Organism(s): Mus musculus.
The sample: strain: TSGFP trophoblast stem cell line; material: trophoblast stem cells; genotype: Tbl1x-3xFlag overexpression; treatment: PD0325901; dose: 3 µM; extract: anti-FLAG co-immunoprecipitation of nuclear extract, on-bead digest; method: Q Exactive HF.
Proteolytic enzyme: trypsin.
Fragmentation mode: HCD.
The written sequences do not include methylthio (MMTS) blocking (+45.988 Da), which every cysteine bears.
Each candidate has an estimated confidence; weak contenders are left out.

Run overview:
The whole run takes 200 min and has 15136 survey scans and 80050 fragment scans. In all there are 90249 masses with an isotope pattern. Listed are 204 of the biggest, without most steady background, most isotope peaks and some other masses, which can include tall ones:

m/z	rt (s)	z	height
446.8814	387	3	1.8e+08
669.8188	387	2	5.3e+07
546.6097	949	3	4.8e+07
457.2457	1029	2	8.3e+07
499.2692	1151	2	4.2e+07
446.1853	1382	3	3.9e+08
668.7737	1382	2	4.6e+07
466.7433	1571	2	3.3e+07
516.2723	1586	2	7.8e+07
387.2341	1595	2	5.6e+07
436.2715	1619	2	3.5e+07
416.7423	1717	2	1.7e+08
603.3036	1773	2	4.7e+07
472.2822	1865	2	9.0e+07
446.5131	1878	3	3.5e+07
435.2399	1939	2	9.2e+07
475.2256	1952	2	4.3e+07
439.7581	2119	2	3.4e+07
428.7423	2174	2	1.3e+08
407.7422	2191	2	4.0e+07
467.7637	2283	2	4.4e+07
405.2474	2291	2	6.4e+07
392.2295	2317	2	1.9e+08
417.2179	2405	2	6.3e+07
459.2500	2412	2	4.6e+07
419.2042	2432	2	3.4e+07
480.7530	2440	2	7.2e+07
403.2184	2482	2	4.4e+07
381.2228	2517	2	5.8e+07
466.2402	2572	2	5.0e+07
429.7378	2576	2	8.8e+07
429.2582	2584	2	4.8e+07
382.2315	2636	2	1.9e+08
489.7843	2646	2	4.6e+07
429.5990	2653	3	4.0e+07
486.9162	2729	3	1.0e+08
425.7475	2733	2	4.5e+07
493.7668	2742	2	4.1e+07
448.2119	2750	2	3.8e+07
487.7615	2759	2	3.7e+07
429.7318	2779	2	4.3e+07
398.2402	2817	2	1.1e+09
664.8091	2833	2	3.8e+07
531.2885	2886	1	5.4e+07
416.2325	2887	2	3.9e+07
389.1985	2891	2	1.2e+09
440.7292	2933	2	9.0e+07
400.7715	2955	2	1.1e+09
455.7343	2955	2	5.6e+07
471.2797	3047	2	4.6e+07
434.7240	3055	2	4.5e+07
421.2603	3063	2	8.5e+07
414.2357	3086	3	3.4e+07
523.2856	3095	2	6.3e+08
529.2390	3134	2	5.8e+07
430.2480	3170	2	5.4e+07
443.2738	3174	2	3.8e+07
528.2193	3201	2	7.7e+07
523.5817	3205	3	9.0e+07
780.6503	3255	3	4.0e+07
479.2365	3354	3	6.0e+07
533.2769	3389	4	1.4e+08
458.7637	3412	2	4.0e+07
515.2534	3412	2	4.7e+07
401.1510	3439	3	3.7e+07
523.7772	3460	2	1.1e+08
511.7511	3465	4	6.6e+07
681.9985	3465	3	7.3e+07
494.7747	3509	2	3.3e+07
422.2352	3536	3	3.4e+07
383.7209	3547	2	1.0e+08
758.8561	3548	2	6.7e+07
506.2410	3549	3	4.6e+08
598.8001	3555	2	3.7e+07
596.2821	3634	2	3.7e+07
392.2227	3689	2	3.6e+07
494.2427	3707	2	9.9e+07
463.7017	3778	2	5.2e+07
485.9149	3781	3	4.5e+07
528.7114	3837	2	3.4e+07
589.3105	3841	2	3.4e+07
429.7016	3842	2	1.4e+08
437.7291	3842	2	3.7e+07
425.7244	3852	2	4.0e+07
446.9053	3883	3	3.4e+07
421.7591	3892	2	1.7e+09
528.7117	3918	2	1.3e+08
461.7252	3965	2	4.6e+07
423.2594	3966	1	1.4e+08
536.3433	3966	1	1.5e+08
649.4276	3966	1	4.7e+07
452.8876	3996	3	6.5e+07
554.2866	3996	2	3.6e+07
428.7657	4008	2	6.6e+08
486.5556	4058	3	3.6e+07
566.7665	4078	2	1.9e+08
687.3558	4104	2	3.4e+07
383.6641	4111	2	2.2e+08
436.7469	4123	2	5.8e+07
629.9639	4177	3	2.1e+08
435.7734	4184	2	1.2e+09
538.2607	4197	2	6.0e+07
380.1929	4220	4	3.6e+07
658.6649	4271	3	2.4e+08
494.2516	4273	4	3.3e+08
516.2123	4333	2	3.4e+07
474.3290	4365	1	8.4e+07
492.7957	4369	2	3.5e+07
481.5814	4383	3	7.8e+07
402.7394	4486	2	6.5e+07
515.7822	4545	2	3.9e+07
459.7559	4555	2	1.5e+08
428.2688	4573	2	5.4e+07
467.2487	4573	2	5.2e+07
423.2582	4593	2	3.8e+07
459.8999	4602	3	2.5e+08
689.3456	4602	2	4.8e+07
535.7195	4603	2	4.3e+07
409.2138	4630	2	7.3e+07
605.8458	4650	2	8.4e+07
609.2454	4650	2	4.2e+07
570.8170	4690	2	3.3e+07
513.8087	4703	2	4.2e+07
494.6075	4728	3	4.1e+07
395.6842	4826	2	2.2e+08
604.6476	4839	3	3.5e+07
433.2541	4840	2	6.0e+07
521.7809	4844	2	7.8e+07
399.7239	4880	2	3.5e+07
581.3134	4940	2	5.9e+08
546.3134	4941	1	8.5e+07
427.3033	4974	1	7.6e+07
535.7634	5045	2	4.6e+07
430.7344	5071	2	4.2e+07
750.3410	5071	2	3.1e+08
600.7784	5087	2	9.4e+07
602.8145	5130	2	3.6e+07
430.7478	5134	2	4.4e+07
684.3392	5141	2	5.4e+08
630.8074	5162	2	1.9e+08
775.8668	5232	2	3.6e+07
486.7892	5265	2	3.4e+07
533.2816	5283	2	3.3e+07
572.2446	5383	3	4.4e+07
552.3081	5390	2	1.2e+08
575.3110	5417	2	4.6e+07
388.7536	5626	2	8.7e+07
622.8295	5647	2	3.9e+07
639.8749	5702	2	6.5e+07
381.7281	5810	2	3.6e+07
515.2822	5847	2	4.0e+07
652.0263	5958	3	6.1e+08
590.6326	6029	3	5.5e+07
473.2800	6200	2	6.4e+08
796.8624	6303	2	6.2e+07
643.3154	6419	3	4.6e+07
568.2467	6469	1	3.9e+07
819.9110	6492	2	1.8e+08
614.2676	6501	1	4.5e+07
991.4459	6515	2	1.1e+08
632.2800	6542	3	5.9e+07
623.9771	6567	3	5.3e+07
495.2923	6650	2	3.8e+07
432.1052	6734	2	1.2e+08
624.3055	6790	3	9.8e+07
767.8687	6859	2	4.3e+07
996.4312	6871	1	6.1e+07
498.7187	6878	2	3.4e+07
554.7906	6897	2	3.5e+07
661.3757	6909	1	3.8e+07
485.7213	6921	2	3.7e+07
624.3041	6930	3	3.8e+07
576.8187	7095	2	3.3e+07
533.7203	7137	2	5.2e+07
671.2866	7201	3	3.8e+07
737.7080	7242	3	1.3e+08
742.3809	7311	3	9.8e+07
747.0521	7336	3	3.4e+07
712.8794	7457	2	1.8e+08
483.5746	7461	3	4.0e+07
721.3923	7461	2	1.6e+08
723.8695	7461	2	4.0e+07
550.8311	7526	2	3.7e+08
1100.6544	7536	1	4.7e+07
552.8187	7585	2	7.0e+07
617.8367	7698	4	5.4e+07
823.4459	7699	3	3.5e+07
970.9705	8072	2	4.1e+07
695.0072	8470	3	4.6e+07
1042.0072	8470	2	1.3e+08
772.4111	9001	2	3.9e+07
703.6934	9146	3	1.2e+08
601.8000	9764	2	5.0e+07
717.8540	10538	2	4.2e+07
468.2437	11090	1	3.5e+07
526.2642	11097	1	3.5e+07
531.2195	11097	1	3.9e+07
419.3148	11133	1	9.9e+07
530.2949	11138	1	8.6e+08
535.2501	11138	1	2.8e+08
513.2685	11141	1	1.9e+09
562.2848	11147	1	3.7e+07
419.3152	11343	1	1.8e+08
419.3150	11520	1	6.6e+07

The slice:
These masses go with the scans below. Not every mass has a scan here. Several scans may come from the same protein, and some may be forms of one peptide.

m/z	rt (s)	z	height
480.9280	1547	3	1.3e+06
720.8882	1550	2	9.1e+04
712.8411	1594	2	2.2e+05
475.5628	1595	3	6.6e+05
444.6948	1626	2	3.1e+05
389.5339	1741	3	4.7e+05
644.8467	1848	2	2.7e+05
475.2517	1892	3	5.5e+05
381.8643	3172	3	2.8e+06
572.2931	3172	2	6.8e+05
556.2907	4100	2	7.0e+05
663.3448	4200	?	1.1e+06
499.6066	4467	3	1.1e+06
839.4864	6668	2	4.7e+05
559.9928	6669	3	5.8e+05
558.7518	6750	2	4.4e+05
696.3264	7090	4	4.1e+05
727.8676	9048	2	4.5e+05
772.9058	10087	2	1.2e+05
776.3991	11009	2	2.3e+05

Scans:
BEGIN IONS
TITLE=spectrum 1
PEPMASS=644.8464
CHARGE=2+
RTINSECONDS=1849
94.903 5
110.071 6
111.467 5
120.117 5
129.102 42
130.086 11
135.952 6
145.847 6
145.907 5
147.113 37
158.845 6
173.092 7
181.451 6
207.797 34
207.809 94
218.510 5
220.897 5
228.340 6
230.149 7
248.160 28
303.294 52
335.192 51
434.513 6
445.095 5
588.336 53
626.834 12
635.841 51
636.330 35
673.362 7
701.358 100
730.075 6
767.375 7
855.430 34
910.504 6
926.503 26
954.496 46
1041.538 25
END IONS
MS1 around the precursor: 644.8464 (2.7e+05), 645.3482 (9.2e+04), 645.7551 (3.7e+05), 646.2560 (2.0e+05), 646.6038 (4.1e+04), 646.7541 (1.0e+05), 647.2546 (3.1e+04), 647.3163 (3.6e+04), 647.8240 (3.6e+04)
Identified fragments: y1-H2O = 129.102 | y1-NH3 = 130.086 | y1 = 147.113 | y2-H2O = 230.149 | y2 = 248.160 | y3 = 335.192 | y6 = 588.336 | parent-H2O++ = 635.841 | parent-NH3++ = 636.330 | a7 = 673.362 | b7 = 701.358 | b9 = 855.430 | a10 = 926.503 | b10 = 954.496 | b11 = 1041.538
Suggested sequence: RTIGSGEPGVSTK
Estimated confidence: 90%
Protein: RNA-binding protein 26 (Rbm26, Q6NZN0)

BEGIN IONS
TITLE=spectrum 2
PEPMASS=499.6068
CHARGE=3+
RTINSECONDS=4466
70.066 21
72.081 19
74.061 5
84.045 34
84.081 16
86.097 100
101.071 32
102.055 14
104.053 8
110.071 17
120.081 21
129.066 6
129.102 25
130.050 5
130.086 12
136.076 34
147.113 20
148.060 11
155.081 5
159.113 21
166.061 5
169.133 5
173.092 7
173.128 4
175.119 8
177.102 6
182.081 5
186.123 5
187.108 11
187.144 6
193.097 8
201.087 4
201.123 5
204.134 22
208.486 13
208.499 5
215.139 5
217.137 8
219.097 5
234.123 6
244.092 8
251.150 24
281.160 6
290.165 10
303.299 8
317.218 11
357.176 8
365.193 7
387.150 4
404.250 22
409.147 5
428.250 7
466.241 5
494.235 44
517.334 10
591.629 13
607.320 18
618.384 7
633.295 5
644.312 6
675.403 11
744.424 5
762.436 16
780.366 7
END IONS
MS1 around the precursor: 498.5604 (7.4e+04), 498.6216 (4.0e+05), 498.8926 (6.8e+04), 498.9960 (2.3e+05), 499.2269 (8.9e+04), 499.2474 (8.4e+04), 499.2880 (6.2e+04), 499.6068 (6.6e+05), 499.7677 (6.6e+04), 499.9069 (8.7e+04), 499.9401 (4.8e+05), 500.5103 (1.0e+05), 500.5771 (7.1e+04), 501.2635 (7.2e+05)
Identified fragments: y1++ = 74.061 | E-H2O immonium = 84.045 | K-NH3 immonium = 84.081 | L/I immonium = 86.097 | Q immonium = 101.071 | E immonium = 102.055 | H immonium = 110.071 | y1-H2O = 129.102 | y1-NH3 = 130.086 | y1 = 147.113 | y3++ = 159.113 | internal LS-CO = 173.128 | y2-H2O = 186.123 | y2-NH3 = 187.108 | internal TL-CO = 187.144 | internal LS = 201.123 | y2 = 204.134 | internal TL = 215.139 | internal NE = 244.092 | b2 = 251.150 | y3 = 317.218 | internal NEL = 357.176 | b3 = 365.193 | y4 = 404.250 | a4 = 466.241 | b4 = 494.235 | y5 = 517.334 | b5 = 607.320 | y6 = 618.384 | y7 = 675.403 | y8-H2O = 744.424 | y8 = 762.436
Suggested sequence: LHNELQSGTLSLGK
Estimated confidence: 99%
Protein: RRP12-like protein (Rrp12, Q6P5B0)

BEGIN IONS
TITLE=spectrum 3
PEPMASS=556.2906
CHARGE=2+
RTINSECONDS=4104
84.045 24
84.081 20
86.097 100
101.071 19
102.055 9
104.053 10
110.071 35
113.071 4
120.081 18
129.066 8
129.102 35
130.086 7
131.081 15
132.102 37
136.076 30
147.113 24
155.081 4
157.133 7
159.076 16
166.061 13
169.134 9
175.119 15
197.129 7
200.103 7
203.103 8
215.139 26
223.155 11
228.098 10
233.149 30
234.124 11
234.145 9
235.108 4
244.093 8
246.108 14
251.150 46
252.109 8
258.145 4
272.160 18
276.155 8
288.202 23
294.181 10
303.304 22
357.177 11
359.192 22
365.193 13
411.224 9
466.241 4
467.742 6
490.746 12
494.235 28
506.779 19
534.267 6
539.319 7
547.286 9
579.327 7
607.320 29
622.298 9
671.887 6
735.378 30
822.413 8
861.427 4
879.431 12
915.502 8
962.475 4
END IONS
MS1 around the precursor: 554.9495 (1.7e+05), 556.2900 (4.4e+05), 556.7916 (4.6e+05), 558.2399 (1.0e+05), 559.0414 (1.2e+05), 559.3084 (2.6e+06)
Against scan 2, this peptide measures about 385.23 Da lighter. Shared peaks include that scan's b2, b3, b4 and b5. Moved by the same mass: scan 2's y5 to 132.102 (y1 here), y6 to 233.149 (y2 here).
Identified fragments: E-H2O immonium = 84.045 | L/I immonium = 86.097 | Q immonium = 101.071 | E immonium = 102.055 | H immonium = 110.071 | internal GT-CO = 131.081 | y1 = 132.102 | internal GT = 159.076 | y2-H2O = 215.139 | a2 = 223.155 | internal SGT-H2O = 228.098 | y2 = 233.149 | internal NE = 244.093 | internal SGT = 246.108 | b2 = 251.150 | internal HN = 252.109 | y3-H2O = 272.160 | internal NEL = 357.177 | y4-H2O = 359.192 | b3 = 365.193 | a4 = 466.241 | b9++ = 490.746 | b4 = 494.235 | parent-H2O++ = 547.286 | a5 = 579.327 | b5 = 607.320 | b6 = 735.378 | b7 = 822.413 | y8 = 861.427 | b8 = 879.431 | b9-H2O = 962.475
Suggested sequence: LHNELQSGTL
Estimated confidence: 99%
Protein: RRP12-like protein (Rrp12, Q6P5B0)

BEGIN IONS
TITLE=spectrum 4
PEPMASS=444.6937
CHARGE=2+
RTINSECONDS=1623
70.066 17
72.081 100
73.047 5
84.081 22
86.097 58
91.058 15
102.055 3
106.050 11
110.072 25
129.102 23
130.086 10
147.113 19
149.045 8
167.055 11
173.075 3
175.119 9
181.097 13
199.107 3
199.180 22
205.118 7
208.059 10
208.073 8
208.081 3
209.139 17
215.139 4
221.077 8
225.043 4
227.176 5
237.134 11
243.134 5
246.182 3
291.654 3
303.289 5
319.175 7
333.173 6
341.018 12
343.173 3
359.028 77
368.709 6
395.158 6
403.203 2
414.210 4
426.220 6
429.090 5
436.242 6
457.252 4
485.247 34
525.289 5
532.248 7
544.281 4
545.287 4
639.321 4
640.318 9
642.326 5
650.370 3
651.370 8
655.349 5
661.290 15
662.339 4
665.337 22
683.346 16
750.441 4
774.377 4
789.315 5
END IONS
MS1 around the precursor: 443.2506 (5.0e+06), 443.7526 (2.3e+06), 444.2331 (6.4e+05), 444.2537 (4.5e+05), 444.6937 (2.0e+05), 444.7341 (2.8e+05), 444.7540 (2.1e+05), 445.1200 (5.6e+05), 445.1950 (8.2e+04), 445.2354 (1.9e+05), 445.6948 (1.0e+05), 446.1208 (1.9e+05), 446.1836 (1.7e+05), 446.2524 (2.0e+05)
Identified fragments: V immonium = 72.081 | H immonium = 110.072 | y1 = 175.119 | a2 = 221.077 | y6++ = 395.158 | y3 = 426.220 | y4 = 525.289 | y5 = 640.318 | y6 = 789.315
Suggested sequence: VCDVNHR
Estimated confidence: 99%
Protein: BCL-6 corepressor (Bcor, Q8CGN4)

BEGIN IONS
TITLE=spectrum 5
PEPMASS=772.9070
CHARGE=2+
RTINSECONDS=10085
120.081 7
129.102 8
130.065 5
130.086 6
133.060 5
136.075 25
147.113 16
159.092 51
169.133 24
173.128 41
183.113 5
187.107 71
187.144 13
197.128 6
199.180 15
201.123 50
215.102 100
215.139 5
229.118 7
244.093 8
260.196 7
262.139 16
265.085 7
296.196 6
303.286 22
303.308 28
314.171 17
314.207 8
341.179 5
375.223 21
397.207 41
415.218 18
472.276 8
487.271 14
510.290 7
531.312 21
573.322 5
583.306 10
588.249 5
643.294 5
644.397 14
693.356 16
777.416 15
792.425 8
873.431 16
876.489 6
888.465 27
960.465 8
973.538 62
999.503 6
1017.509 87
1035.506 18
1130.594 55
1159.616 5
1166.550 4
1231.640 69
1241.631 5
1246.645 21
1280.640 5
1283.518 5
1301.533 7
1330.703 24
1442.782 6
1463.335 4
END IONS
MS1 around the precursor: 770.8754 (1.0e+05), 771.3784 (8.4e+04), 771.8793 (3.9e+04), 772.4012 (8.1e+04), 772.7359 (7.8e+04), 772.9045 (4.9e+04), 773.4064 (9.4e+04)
Identified fragments: y1-H2O = 129.102 | y1-NH3 = 130.086 | y1 = 147.113 | internal VT-CO = 173.128 | internal VT-H2O = 183.113 | a2 = 187.107 | internal TI-CO = 187.144 | internal TI-H2O = 197.128 | internal VT = 201.123 | b2 = 215.102 | internal TI = 215.139 | internal LD = 229.118 | y2 = 262.139 | internal VTI-H2O = 296.196 | b3 = 314.171 | internal VTI = 314.207 | y3 = 375.223 | b4-H2O = 397.207 | b4 = 415.218 | b5-H2O = 510.290 | y5 = 531.312 | y6 = 644.397 | y8 = 888.465 | y9-H2O = 999.503 | y9 = 1017.509 | y10 = 1130.594 | y11 = 1231.640 | y12 = 1330.703
Suggested sequence: DVVTIEDELGVLDK
Estimated confidence: 99%
Protein: E3 ubiquitin-protein ligase Topors (Topors, Q80Z37)

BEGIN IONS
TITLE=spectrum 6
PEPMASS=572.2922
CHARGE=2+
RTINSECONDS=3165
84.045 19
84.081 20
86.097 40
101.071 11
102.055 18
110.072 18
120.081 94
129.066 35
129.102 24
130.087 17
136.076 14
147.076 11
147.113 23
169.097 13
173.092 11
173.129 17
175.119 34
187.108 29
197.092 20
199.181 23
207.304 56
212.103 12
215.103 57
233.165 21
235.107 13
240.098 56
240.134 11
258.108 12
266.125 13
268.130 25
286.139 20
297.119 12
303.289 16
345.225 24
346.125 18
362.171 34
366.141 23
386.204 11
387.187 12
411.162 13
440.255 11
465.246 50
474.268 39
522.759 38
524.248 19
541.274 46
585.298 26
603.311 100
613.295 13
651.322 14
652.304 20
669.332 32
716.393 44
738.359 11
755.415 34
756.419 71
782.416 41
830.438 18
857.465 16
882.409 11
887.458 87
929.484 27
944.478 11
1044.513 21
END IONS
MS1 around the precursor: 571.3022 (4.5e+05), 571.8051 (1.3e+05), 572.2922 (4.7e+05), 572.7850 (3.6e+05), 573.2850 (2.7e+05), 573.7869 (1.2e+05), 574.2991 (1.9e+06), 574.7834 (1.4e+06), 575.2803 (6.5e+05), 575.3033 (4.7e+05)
Identified fragments: E-H2O immonium = 84.045 | K-NH3 immonium = 84.081 | L/I immonium = 86.097 | Q immonium = 101.071 | E immonium = 102.055 | H immonium = 110.072 | F immonium = 120.081 | y1-H2O = 129.102 | y1-NH3 = 130.087 | y1 = 147.113 | a2 = 187.108 | b2-H2O = 197.092 | b2 = 215.103 | internal QE-H2O = 240.098 | internal QE = 258.108 | internal QH = 266.125 | b3 = 362.171 | y3-H2O = 386.204 | y3-NH3 = 387.187 | y7++ = 465.246 | y8++ = 522.759 | y4-NH3 = 524.248 | y4 = 541.274 | b5-H2O = 585.298 | b5 = 603.311 | y5-H2O = 651.322 | y5-NH3 = 652.304 | y5 = 669.332 | y6 = 782.416 | y7 = 929.484 | y8 = 1044.513
Suggested sequence: VDFLQHQEK
Estimated confidence: 99%
Protein: RNA-binding protein 26 (Rbm26, Q6NZN0)

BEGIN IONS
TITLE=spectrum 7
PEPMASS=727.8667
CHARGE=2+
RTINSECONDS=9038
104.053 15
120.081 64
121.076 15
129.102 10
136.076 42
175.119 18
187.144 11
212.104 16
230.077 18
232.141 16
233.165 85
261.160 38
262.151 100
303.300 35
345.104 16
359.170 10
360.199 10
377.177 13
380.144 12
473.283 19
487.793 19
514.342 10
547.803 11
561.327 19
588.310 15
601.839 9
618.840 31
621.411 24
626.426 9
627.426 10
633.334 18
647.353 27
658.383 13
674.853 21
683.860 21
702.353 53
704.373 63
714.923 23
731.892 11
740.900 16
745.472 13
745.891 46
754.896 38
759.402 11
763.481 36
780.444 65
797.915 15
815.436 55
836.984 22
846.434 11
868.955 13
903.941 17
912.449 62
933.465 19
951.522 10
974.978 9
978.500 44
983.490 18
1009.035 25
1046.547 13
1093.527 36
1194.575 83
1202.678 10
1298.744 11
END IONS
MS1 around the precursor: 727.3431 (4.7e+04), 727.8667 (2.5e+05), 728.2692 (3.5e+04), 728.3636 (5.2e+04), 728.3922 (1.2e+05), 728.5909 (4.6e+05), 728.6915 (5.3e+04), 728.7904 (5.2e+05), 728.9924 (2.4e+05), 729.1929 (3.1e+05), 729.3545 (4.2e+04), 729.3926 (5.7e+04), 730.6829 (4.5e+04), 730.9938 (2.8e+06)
Identified fragments: F immonium = 120.081 | Y immonium = 136.076 | y1 = 175.119 | y2 = 232.141 | a2 = 233.165 | b2 = 261.160 | y3 = 360.199 | internal TDY = 380.144 | y4 = 473.283 | y5 = 588.310 | y6 = 702.353 | y7 = 815.436 | y8 = 978.500 | y9 = 1093.527 | y10 = 1194.575
Suggested sequence: FLTDYLNDLQGR
Estimated confidence: 99%
Protein: BCL-6 corepressor (Bcor, Q8CGN4)

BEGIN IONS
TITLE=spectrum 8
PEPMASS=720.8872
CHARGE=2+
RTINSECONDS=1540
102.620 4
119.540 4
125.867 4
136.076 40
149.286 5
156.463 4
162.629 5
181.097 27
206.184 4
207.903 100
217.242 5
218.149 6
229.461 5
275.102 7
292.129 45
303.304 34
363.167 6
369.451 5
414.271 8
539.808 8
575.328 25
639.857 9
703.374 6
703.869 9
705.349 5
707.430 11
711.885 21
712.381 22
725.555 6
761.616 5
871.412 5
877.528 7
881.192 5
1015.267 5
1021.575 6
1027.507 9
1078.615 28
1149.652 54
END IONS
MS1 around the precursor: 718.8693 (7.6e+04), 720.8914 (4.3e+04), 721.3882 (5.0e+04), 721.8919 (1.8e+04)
Identified fragments: Y immonium = 136.076 | y2 = 218.149 | b2-NH3 = 275.102 | b2 = 292.129 | b3 = 363.167 | y4 = 414.271 | y11++ = 539.808 | y12++ = 575.328 | y6 = 707.430 | parent-H2O++ = 711.885 | parent-NH3++ = 712.381 | b9 = 871.412 | y8 = 877.528 | b10 = 1027.507 | y11 = 1078.615 | y12 = 1149.652
Suggested sequence: YQAGGSGIHRPVAK
Estimated confidence: 99%
Protein: RRP12-like protein (Rrp12, Q6P5B0)

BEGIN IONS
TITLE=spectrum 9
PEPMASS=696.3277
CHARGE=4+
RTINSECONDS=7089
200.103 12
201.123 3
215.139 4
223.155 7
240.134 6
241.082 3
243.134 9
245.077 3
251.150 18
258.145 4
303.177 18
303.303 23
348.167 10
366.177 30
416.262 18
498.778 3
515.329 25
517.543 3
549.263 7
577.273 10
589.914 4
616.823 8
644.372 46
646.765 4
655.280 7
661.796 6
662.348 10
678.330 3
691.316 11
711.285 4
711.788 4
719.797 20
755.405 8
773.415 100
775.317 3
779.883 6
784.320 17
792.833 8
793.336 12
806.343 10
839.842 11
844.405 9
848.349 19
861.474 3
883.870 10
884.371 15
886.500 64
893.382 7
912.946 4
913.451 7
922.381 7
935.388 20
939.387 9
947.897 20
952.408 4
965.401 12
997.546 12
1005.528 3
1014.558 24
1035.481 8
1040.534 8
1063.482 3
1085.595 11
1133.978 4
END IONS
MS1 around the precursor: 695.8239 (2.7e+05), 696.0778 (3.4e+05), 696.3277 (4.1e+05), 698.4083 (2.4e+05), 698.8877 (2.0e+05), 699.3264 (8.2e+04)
Identified fragments: nothing assigned
Suggested sequence: no reliable match

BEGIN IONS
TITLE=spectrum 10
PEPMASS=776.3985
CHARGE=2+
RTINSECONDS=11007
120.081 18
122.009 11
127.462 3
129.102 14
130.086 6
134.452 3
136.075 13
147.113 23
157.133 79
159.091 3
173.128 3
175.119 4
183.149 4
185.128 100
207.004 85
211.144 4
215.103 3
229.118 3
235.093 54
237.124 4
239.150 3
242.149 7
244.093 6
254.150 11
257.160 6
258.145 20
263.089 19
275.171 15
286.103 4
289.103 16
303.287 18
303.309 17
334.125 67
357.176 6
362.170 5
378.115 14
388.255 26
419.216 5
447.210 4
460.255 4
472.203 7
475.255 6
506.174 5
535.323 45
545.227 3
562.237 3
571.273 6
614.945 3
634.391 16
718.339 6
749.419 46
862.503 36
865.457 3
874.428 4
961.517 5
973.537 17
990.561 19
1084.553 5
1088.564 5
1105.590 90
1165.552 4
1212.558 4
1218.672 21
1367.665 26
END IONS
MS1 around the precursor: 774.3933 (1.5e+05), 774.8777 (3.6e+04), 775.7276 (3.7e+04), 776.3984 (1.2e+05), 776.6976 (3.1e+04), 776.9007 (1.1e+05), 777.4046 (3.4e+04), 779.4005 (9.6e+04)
Identified fragments: F immonium = 120.081 | y1-H2O = 129.102 | y1-NH3 = 130.086 | y1 = 147.113 | a2 = 157.133 | b2 = 185.128 | internal DV = 215.103 | internal ID = 229.118 | internal LC-CO = 235.093 | internal QL = 242.149 | internal DQ = 244.093 | y2-H2O = 257.160 | y2-NH3 = 258.145 | internal LC = 263.089 | y2 = 275.171 | b3 = 334.125 | internal IDQ = 357.176 | internal DVF = 362.170 | internal CID = 378.115 | y3 = 388.255 | a4 = 419.216 | b4 = 447.210 | internal DQLD = 472.203 | internal LDVF = 475.255 | internal CIDQ = 506.174 | y4 = 535.323 | b5 = 562.237 | y5 = 634.391 | y6 = 749.419 | y7 = 862.503 | y8-NH3 = 973.537 | y8 = 990.561 | y9-NH3 = 1088.564 | y9 = 1105.590 | y10 = 1218.672 | y11 = 1367.665
Suggested sequence: ALCIDQLDVFLQK
Estimated confidence: 99%
Protein: RNA-binding protein 26 (Rbm26, Q6NZN0)

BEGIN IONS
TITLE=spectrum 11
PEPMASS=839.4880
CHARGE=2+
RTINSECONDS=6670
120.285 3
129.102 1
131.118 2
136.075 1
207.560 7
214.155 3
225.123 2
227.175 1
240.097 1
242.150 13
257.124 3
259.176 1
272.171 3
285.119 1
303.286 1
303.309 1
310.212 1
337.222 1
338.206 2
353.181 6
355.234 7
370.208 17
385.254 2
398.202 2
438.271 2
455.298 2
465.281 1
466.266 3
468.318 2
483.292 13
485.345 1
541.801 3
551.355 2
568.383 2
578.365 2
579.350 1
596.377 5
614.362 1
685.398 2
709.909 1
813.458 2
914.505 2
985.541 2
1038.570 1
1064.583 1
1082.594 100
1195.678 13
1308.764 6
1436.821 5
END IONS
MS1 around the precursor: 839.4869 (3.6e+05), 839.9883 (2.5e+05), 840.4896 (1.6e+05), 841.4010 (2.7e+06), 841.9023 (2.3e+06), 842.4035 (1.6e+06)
Identified fragments: a2 = 214.155 | b2-NH3 = 225.123 | internal LL = 227.175 | b2 = 242.150 | internal QQ = 257.124 | y2 = 272.171 | b3-NH3 = 353.181 | internal QLL = 355.234 | b3 = 370.208 | y3 = 385.254 | internal PATQ = 398.202 | a4 = 455.298 | b4-H2O = 465.281 | b4-NH3 = 466.266 | b4 = 483.292 | y10++ = 541.801 | a5 = 568.383 | b5-H2O = 578.365 | b5-NH3 = 579.350 | b5 = 596.377 | y5 = 614.362 | y6 = 685.398 | y13-H2O++ = 709.909 | y7 = 813.458 | y8 = 914.505 | y9 = 985.541 | y10-H2O = 1064.583 | y10 = 1082.594 | y11 = 1195.678 | y12 = 1308.764 | y13 = 1436.821
Suggested sequence: LQQLLPATQATQLPR
Estimated confidence: 99%
Protein: BCL-6 corepressor (Bcor, Q8CGN4)

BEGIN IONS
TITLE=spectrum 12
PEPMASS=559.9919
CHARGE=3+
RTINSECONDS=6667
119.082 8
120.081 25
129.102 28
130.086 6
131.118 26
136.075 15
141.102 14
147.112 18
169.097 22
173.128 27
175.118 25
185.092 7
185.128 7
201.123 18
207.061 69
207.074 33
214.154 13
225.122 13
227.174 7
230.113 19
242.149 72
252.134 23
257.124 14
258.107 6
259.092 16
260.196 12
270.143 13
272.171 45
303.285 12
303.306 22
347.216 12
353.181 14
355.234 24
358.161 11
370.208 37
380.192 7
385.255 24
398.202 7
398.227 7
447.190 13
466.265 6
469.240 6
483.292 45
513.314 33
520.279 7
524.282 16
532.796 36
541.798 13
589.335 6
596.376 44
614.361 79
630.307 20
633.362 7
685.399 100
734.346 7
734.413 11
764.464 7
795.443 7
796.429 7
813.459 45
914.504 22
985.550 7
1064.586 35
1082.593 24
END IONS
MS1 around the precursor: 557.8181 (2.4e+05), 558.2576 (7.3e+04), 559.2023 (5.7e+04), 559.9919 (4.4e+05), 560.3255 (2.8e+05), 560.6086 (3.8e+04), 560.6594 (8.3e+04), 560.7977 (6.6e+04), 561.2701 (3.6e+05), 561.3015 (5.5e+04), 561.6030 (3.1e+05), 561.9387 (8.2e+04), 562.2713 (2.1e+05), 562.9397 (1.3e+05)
Same neutral mass as scan 11, at another charge and at about the same time. Recurring here: that scan's y3, y5, y6, y7, y8, y9, y10 and y10++.
Identified fragments: internal PA-CO = 141.102 | internal PA = 169.097 | y1 = 175.118 | a2 = 214.154 | b2-NH3 = 225.122 | internal LL = 227.174 | internal TQ = 230.113 | b2 = 242.149 | internal PAT-H2O = 252.134 | internal QQ = 257.124 | internal PAT = 270.143 | y2 = 272.171 | b3-NH3 = 353.181 | internal QLL = 355.234 | b3 = 370.208 | y3 = 385.255 | internal PATQ = 398.202 | y7-H2O++ = 398.227 | b4-NH3 = 466.265 | internal PATQA = 469.240 | b4 = 483.292 | y4 = 513.314 | y10-H2O++ = 532.796 | y10++ = 541.798 | y11-H2O++ = 589.335 | b5 = 596.376 | y5 = 614.361 | y6 = 685.399 | b7 = 764.464 | y7-H2O = 795.443 | y7-NH3 = 796.429 | y7 = 813.459 | y8 = 914.504 | y9 = 985.550 | y10-H2O = 1064.586 | y10 = 1082.593
Suggested sequence: LQQLLPATQATQLPR
Estimated confidence: 99%
Protein: BCL-6 corepressor (Bcor, Q8CGN4)

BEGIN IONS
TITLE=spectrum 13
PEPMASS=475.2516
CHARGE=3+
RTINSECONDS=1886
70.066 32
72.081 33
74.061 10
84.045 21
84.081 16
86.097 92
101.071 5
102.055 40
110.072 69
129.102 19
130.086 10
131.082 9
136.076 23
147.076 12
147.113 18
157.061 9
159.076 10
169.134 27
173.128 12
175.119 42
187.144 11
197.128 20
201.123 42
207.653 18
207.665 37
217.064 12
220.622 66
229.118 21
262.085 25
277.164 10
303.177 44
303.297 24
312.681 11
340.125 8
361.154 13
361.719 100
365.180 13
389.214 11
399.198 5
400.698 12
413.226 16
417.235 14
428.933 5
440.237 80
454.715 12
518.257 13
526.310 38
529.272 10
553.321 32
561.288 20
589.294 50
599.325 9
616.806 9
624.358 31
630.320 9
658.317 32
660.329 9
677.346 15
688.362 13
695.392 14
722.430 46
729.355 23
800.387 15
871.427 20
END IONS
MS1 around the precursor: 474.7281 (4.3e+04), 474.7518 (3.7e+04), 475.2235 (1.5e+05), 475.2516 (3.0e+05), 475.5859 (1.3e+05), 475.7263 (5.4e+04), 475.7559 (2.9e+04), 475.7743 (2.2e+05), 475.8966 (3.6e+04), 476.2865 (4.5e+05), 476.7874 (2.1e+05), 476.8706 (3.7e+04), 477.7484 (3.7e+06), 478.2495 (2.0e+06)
Identified fragments: a1 = 74.061 | E-H2O immonium = 84.045 | L/I immonium = 86.097 | E immonium = 102.055 | H immonium = 110.072 | y1 = 175.119 | y4++ = 220.622 | y5++ = 277.164 | y3 = 303.177 | y6++ = 312.681 | b7++ = 365.180 | b8++ = 400.698 | y4 = 440.237 | b5 = 529.272 | y5 = 553.321 | b11++ = 561.288 | b13-NH3++ = 616.806 | y6 = 624.358 | a6 = 630.320 | b6 = 658.317 | y7 = 695.392 | b7 = 729.355 | b8 = 800.387 | b9 = 871.427
Suggested sequence: TRAEAEAAAIHGAR
Estimated confidence: 99%
Protein: RNA-binding protein 26 (Rbm26, Q6NZN0)

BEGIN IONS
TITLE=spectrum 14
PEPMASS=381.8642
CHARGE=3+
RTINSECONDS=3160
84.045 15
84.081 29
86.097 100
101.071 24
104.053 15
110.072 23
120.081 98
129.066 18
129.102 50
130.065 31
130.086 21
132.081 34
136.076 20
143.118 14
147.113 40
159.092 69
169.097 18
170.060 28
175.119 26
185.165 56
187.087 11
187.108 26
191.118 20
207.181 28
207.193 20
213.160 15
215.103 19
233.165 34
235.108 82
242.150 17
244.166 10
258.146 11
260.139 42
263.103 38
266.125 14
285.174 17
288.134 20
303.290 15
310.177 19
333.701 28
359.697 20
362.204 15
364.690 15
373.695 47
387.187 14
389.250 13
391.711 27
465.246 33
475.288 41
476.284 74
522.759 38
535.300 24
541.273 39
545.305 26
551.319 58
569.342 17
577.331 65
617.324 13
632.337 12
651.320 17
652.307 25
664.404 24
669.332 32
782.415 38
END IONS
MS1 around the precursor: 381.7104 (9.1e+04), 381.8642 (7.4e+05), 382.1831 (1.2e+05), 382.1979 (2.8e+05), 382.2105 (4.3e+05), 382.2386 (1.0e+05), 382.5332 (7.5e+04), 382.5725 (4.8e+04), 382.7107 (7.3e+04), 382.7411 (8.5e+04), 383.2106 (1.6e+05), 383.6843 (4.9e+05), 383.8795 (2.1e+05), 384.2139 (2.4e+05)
The same neutral mass as scan 6, in a different charge state and at about the same time. The peaks in common include scan 6's b2, y1, y4, y5, y6, y7++ and y8++.
Identified fragments: E-H2O immonium = 84.045 | K-NH3 immonium = 84.081 | L/I immonium = 86.097 | Q immonium = 101.071 | H immonium = 110.072 | F immonium = 120.081 | y1-H2O = 129.102 | y1-NH3 = 130.086 | y1 = 147.113 | a2 = 187.108 | b2 = 215.103 | y2-H2O = 258.146 | y3-NH3 = 387.187 | y6++ = 391.711 | y7++ = 465.246 | y8++ = 522.759 | y4 = 541.273 | y5-H2O = 651.320 | y5-NH3 = 652.307 | y5 = 669.332 | y6 = 782.415
Suggested sequence: VDFLQHQEK
Estimated confidence: 99%
Protein: RNA-binding protein 26 (Rbm26, Q6NZN0)

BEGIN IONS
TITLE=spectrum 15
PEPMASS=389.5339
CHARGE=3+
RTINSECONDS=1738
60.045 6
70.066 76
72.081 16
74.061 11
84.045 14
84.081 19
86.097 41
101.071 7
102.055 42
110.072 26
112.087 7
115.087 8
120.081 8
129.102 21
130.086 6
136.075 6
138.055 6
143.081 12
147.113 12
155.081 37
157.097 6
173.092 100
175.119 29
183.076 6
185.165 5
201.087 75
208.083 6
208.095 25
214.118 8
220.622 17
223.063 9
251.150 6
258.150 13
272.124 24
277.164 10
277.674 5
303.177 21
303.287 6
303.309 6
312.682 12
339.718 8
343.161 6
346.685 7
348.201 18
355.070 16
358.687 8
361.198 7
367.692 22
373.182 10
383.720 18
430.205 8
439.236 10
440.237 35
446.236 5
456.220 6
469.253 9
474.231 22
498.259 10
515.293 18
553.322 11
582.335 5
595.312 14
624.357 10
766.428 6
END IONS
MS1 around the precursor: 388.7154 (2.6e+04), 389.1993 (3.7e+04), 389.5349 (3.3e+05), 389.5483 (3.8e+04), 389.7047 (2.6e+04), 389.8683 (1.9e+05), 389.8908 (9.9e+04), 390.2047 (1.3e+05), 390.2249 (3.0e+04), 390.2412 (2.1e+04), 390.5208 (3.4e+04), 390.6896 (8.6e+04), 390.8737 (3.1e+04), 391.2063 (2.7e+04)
Compared with scan 13, this peptide measures about 257.15 Da lighter. The peaks in common include that scan's y1, y3, y4, y4++, y5, y5++, y6 and y6++. Moved by the same mass: scan 13's b5 to 272.124 (b3 here).
Identified fragments: E-H2O immonium = 84.045 | L/I immonium = 86.097 | E immonium = 102.055 | H immonium = 110.072 | R-NH3 immonium = 112.087 | internal AA-CO = 115.087 | internal AA = 143.081 | a2 = 173.092 | y1 = 175.119 | b2-H2O = 183.076 | b2 = 201.087 | internal AAA = 214.118 | y4++ = 220.622 | internal IH = 251.150 | b3 = 272.124 | y5++ = 277.164 | y3 = 303.177 | y6++ = 312.682 | internal AEAA = 343.161 | y7++ = 348.201 | y8++ = 383.720 | y9-H2O++ = 439.236 | y4 = 440.237 | y5 = 553.322 | y6 = 624.357 | y8 = 766.428
Suggested sequence: AEAEAAAIHGAR
Estimated confidence: 99%
Protein: RNA-binding protein 26 (Rbm26, Q6NZN0)

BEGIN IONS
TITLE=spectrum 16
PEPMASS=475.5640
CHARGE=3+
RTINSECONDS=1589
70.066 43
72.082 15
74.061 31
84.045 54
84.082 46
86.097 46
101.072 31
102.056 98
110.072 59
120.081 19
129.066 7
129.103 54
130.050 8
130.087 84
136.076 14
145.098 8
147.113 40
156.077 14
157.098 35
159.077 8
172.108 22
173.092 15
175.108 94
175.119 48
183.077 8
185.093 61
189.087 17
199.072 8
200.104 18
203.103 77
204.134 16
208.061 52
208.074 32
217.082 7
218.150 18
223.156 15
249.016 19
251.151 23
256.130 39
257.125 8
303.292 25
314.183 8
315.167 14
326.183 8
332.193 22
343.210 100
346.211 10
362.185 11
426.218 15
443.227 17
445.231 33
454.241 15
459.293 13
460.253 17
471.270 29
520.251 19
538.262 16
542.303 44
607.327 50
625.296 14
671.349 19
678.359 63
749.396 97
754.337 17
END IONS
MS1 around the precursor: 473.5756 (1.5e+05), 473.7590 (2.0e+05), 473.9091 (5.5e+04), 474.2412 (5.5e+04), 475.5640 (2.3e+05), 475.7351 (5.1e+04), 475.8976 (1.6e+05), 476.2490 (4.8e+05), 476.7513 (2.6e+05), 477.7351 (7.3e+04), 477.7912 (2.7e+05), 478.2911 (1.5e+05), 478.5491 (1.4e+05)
Identified fragments: P immonium = 70.066 | T immonium = 74.061 | E-H2O immonium = 84.045 | L/I immonium = 86.097 | Q immonium = 101.072 | E immonium = 102.056 | H immonium = 110.072 | y3++ = 172.108 | y1 = 175.119 | a2 = 223.156 | b2 = 251.151 | y3-NH3 = 326.183 | y3 = 343.210 | b3-H2O = 362.185 | y4-NH3 = 454.241 | y4 = 471.270 | b5-H2O = 520.251 | b5 = 538.262 | y5 = 542.303 | b6 = 625.296 | y6 = 671.349 | b7 = 754.337
Suggested sequence: HLEGTSEEAQPAR
Estimated confidence: 99%
Protein: E3 ubiquitin-protein ligase Topors (Topors, Q80Z37)
Likely interfering peptide: TTAAFQQGK [z=2] - y1 = 147.113 | b2 = 203.103 | y2 = 204.134 | y3 = 332.193 | y4 = 460.253 | y6 = 678.359 | y7 = 749.396

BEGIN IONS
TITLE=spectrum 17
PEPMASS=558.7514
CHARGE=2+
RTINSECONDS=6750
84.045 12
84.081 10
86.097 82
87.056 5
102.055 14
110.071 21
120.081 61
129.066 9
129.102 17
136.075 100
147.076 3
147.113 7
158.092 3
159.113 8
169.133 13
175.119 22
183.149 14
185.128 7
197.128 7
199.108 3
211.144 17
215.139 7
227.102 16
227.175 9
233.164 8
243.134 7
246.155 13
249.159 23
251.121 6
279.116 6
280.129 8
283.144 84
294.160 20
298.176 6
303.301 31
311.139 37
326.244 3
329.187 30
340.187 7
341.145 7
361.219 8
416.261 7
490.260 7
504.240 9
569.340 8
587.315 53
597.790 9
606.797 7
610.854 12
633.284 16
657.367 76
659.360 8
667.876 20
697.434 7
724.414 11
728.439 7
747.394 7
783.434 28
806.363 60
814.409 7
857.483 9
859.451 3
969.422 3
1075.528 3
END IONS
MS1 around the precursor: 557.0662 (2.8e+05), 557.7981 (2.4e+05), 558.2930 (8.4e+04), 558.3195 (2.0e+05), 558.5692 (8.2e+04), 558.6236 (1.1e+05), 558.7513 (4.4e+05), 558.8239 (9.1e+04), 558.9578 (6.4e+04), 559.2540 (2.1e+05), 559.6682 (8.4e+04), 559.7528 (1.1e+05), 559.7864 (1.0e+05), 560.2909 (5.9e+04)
Identified fragments: nothing assigned
Suggested sequence: unassigned

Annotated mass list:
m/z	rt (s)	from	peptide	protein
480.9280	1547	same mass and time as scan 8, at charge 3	YQAGGSGIHRPVAK	Rrp12
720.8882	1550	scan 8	YQAGGSGIHRPVAK	Rrp12
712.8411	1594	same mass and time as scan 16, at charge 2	HLEGTSEEAQPAR	Topors
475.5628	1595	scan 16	HLEGTSEEAQPAR	Topors
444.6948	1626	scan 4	VCDVNHR	Bcor
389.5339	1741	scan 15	AEAEAAAIHGAR	Rbm26
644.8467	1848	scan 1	RTIGSGEPGVSTK	Rbm26
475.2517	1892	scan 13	TRAEAEAAAIHGAR	Rbm26
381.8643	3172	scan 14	VDFLQHQEK	Rbm26
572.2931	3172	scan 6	VDFLQHQEK	Rbm26
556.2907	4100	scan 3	LHNELQSGTL	Rrp12
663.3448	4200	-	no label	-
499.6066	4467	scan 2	LHNELQSGTLSLGK	Rrp12
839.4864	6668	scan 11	LQQLLPATQATQLPR	Bcor
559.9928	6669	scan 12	LQQLLPATQATQLPR	Bcor
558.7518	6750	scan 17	no label	-
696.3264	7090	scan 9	no label	-
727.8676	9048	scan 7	FLTDYLNDLQGR	Bcor
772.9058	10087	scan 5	DVVTIEDELGVLDK	Topors
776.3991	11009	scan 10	ALCIDQLDVFLQK	Rbm26

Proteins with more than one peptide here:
- Scans 1, 6, 10, 13, 14 and 15: 5 peptides of RNA-binding protein 26 (Rbm26, Q6NZN0). These scans cover residues 51-63, 95-103, 497-509 and 939-952 of its 1012 residues.
- Scans 2, 3 and 8: 3 peptides of RRP12-like protein (Rrp12, Q6P5B0). These scans cover residues 58-71 and 1209-1222 of its 1295 residues.
- Scans 4, 7, 11 and 12: 3 peptides of BCL-6 corepressor (Bcor, Q8CGN4). These scans cover residues 1426-1440, 1491-1497 and 1582-1593 of its 1759 residues.
- Scans 5 and 16: 2 peptides of E3 ubiquitin-protein ligase Topors (Topors, Q80Z37). These scans cover residues 801-813 and 941-954 of its 1033 residues.